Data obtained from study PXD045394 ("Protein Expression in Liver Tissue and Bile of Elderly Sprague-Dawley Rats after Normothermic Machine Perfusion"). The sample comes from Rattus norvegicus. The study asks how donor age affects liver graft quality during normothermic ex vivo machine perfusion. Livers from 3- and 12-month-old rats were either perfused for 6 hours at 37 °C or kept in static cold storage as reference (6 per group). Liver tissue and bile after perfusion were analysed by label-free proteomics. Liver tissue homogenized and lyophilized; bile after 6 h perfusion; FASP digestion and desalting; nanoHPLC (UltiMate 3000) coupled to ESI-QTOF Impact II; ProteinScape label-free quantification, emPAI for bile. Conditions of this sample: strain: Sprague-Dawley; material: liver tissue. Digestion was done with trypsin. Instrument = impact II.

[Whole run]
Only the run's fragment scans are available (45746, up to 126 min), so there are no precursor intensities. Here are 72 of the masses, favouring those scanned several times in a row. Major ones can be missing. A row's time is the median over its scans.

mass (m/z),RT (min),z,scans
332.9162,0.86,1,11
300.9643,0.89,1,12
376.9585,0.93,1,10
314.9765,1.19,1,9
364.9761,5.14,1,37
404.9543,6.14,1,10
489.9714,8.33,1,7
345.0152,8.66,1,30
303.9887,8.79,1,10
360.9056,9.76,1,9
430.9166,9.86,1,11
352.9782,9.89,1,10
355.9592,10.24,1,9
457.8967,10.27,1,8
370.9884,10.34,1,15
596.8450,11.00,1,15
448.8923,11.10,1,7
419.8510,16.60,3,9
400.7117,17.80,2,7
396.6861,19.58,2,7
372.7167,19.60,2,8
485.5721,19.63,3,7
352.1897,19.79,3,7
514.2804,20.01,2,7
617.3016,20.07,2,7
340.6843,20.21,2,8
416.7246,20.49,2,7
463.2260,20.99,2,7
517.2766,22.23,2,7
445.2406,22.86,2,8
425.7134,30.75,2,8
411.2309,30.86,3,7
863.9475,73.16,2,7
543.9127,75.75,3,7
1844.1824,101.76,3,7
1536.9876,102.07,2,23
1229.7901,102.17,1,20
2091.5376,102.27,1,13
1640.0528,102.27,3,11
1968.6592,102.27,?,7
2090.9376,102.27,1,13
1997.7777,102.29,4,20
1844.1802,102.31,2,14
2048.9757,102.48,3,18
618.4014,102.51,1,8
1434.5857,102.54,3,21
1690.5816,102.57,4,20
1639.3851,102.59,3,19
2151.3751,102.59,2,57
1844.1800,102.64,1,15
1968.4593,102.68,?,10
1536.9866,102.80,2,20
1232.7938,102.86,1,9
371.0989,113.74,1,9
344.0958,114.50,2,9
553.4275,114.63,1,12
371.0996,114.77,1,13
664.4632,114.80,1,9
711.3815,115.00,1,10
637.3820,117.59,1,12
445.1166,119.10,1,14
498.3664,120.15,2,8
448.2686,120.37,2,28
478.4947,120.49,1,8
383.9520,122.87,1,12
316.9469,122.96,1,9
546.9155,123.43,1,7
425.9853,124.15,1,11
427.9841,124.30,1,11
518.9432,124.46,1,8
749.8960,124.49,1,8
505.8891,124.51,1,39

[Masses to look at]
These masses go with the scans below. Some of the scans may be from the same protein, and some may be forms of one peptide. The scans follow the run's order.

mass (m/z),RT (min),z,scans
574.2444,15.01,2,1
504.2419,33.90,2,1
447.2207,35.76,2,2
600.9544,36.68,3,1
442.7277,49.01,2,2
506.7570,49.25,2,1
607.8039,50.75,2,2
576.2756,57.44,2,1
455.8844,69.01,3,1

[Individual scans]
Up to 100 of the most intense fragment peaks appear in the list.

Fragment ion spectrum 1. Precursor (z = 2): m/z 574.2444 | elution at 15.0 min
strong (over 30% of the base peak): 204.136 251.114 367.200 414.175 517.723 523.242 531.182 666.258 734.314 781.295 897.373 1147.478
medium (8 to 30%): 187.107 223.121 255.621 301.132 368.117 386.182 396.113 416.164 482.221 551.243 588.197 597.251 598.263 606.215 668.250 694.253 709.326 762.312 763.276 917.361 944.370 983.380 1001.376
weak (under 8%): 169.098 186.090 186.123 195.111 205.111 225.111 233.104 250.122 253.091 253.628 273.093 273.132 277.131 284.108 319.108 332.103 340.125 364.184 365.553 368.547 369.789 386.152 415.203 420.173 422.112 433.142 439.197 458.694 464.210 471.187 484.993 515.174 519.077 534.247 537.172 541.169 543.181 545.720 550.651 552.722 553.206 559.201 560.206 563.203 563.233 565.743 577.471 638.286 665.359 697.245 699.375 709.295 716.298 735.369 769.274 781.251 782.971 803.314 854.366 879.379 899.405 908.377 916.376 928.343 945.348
Putative IDs:
1. [Acetyl]-AHYHDDYGK | 99%
Fragment matches: 186.123 is y2-H2O; 187.107 is y2-NH3; 204.136 is y2; 223.121 is a2; 233.104 is b2-H2O; 251.114 is b2; 301.132 is int(HY); 367.200 is y3; 386.182 is a3; 414.175 is b3; 464.210 is y4-H2O; 482.221 is y4; 517.723 is y8 2+; 523.242 is a4; 531.182 is int(YHDD); 551.243 is b4; 597.251 is y5; 666.258 is b5; 716.298 is y6-H2O; 734.314 is y6; 763.276 is b6-H2O; 781.295 is b6; 879.379 is y7-H2O; 897.373 is y7; 944.370 is b7; 983.380 is b8-H2O; 1001.376 is b8; 1147.478 is precursor

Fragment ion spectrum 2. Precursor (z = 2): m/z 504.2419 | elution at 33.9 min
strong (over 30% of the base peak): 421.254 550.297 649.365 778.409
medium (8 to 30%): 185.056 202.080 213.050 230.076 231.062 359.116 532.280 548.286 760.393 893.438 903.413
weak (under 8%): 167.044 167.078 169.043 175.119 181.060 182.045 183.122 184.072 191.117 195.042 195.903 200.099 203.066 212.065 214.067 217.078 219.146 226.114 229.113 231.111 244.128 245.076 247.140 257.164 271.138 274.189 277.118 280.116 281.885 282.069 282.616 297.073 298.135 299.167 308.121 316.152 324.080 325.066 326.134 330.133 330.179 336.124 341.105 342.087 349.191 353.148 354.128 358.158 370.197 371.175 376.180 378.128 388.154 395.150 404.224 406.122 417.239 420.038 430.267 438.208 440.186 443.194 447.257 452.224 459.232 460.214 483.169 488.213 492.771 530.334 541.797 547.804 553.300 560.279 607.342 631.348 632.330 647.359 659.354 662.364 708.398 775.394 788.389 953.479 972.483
Putative IDs:
1. NDEVEFVR | 99%
Fragment matches: 175.119 is y1; 202.080 is a2; 212.065 is b2-H2O; 213.050 is b2-NH3; 230.076 is b2; 245.076 is int(DE); 257.164 is y2-NH3; 274.189 is y2; 277.118 is int(EF); 341.105 is b3-H2O; 342.087 is b3-NH3; 358.158 is int(EVE); 359.116 is b3; 404.224 is y3-NH3; 421.254 is y3; 438.208 is y7-H2O 2+; 532.280 is y4-H2O; 550.297 is y4; 631.348 is y5-H2O; 632.330 is y5-NH3; 649.365 is y5; 760.393 is y6-H2O; 778.409 is y6; 893.438 is y7

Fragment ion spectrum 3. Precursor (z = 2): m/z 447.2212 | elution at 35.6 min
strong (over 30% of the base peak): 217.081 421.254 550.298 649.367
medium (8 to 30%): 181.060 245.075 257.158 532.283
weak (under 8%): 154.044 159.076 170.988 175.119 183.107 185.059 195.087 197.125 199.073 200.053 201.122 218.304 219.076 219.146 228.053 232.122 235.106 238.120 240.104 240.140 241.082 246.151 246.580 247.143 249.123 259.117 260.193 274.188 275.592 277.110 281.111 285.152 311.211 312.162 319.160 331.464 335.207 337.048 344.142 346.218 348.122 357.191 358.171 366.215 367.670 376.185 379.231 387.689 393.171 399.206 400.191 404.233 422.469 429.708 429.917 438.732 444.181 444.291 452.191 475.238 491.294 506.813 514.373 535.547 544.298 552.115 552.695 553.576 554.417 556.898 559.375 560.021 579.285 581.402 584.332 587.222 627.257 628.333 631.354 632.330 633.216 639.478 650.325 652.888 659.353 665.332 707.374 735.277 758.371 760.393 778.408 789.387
Relative to scan 2, the neutral mass is about 114.04 Da lighter. The peaks in common include scan 2's y1, y2, y3, y4, y5 and y6. Shifted by that mass: scan 2's b3 to 245.075 (b2 here).
Putative IDs:
1. DEVEFVR | 99%
Fragment matches: 175.119 is y1; 217.081 is a2; 245.075 is b2; 247.143 is int(FV); 257.158 is y2-NH3; 274.188 is y2; 344.142 is b3; 376.185 is int(VEF); 404.233 is y3-NH3; 421.254 is y3; 532.283 is y4-H2O; 550.298 is y4; 631.354 is y5-H2O; 649.367 is y5; 760.393 is y6-H2O; 778.408 is y6

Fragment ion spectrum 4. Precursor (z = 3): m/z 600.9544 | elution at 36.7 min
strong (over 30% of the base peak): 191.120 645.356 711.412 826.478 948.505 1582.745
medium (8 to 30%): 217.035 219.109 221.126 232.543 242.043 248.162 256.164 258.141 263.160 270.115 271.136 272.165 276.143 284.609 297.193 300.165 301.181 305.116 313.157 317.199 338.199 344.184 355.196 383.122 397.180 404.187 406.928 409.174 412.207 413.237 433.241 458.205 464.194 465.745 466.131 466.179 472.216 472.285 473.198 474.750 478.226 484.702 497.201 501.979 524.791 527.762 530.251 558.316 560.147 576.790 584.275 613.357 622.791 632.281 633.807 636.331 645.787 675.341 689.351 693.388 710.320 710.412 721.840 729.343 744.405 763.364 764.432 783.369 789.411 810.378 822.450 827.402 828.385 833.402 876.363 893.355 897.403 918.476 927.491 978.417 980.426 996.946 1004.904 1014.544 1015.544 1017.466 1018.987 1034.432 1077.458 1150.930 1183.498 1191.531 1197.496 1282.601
Putative IDs:
1. FAGPYDRGEYSPSVQK | 90%
Fragment matches: 191.120 is a2; 219.109 is b2; 258.141 is y2-NH3; 404.187 is b7 2+; 558.316 is y5; 645.356 is y6; 763.364 is y13 2+; 783.369 is y14-NH3 2+; 827.402 is y15 2+; 1582.745 is y14

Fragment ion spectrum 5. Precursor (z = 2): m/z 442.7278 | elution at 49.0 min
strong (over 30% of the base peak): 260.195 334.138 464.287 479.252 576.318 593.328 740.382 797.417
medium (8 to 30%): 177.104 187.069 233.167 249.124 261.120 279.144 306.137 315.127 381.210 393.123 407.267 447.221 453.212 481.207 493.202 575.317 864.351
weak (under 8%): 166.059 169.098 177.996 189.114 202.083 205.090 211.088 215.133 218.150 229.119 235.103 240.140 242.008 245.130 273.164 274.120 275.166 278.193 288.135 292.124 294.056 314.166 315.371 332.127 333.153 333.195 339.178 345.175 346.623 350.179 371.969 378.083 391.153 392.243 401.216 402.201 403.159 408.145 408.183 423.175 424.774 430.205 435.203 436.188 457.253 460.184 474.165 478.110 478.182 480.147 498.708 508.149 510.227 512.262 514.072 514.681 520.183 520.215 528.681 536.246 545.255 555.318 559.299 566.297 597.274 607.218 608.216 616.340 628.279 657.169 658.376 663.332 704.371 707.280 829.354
Putative IDs:
1. SGFEGFIK | 98%
Fragment matches: 260.195 is y2; 274.120 is b3-H2O; 292.124 is b3; 334.138 is int(GFE); 403.159 is b4-H2O; 407.267 is y3; 447.221 is int(EGFI); 460.184 is b5-H2O; 464.287 is y4; 481.207 is int(FEGF); 575.317 is y5-H2O; 593.328 is y5; 797.417 is y7

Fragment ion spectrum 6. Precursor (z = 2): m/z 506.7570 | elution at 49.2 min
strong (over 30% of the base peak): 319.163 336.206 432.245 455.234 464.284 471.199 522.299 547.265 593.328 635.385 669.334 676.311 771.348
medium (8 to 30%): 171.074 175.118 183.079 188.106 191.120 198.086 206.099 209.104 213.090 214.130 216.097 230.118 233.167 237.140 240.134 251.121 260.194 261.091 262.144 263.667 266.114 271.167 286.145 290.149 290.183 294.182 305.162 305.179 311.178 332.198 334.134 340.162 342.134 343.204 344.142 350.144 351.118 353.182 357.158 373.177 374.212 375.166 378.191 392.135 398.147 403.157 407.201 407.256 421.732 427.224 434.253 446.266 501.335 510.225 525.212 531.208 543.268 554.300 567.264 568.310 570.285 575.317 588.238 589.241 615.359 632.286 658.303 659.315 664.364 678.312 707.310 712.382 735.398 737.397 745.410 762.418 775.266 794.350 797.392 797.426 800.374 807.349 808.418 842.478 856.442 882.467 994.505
Relative to scan 5, this peptide measures about 128.06 Da heavier. The peaks in common include scan 5's y2, y4, y5 and y7.
Putative IDs:
1. QSGFEGFIK | 60%
Fragment matches: 188.106 is a2; 198.086 is b2-H2O; 216.097 is b2; 260.194 is y2; 403.157 is b4-NH3; 464.284 is y4; 575.317 is y5-H2O; 588.238 is b6-H2O; 593.328 is y5; 797.426 is y7

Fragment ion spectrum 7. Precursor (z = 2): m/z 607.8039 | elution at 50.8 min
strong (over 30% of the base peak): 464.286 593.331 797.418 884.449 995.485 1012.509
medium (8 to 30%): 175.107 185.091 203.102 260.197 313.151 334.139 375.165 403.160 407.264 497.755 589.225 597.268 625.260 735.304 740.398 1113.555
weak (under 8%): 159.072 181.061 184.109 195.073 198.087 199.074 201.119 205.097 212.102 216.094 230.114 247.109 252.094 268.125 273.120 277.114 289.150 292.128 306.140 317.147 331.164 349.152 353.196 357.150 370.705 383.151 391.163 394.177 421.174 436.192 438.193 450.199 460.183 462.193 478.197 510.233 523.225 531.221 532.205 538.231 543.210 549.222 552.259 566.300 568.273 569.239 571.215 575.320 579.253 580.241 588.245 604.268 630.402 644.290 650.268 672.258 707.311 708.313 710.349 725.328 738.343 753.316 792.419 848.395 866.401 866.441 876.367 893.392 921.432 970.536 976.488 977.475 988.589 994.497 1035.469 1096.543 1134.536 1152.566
Compared with scan 5, the neutral mass is about 330.15 Da heavier. Recurring here: that scan's y2, y3, y4, y5 and y7.
Putative IDs:
1. TTQSGFEGFIK | 99%
Fragment matches: 175.107 is a2; 185.091 is b2-H2O; 203.102 is b2; 205.097 is int(GF); 212.102 is int(TQ-H2O); 230.114 is int(TQ); 260.197 is y2; 273.120 is int(QSG); 292.128 is int(SGF); 313.151 is b3-H2O; 317.147 is int(TQS); 331.164 is b3; 334.139 is int(GFE); 370.705 is y6 2+; 391.163 is int(GFEG); 407.264 is y3; 421.174 is int(SGFE); 464.286 is y4; 497.755 is y9-H2O 2+; 575.320 is y5-H2O; 593.331 is y5; 604.268 is b6-H2O; 740.398 is y6; 797.418 is y7; 866.441 is y8-H2O; 884.449 is y8; 994.497 is y9-H2O; 995.485 is y9-NH3; 1012.509 is y9; 1113.555 is y10

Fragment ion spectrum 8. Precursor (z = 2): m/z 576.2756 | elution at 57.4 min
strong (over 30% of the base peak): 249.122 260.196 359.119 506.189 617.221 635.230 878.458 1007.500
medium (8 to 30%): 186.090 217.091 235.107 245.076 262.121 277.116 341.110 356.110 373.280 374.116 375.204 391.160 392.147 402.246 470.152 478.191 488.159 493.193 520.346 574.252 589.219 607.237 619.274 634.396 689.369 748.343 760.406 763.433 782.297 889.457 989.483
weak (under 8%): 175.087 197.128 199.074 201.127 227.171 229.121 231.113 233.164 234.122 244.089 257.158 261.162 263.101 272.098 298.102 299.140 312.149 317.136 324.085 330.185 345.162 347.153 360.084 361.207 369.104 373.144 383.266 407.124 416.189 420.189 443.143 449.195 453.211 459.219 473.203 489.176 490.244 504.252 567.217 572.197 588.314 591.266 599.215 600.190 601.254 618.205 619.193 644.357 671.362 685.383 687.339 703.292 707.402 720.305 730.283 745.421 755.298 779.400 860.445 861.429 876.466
Putative IDs:
1. DFEATWGAVR | 45%
Fragment matches: 235.107 is a2; 257.158 is y2-NH3; 263.101 is b2; 392.147 is b3; 402.246 is y4; 588.314 is y5; 671.362 is y6-H2O; 689.369 is y6; 760.406 is y7; 889.457 is y8

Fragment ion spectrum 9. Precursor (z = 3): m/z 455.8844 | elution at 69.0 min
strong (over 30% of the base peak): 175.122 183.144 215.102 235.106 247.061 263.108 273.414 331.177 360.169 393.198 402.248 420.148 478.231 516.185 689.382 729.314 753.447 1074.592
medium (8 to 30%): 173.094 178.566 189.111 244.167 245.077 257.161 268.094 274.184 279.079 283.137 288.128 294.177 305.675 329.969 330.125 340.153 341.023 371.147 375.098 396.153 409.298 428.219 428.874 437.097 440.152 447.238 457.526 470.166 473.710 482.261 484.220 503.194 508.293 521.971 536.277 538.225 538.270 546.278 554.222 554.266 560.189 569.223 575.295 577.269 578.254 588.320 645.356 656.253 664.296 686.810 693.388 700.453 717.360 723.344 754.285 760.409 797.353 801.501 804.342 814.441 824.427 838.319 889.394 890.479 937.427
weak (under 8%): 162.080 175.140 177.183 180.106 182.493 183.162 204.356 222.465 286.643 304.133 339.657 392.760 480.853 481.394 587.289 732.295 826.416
Putative IDs:
1. DVDFEATWGAVR | 90%
Fragment matches: 175.122 is y1; 215.102 is b2; 257.161 is y2-NH3; 274.184 is y2; 330.125 is b3; 402.248 is y4; 588.320 is y5; 689.382 is y6; 760.409 is y7

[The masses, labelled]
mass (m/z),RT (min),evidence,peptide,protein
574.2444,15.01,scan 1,[Acetyl]-AHYHDDYGK,Uox
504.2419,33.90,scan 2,NDEVEFVR,Uox
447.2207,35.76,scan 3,DEVEFVR,Uox
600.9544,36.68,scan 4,FAGPYDRGEYSPSVQK,Uox
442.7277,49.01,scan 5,SGFEGFIK,Uox
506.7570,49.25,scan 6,QSGFEGFIK (uncertain),"Uox, if the peptide is right"
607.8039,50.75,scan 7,TTQSGFEGFIK,Uox
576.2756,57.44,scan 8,DFEATWGAVR (only a guess),"Uox, if the peptide is right"
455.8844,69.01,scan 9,DVDFEATWGAVR,Uox

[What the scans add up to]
- Scans 1, 2, 3, 4, 5, 7 and 9: 7 peptides of Uricase (Uox, P09118). These scans cover residues 2-18, 165-175, 203-214 and 221-236 of its 303 residues. Scans 6 and 8 may belong here too.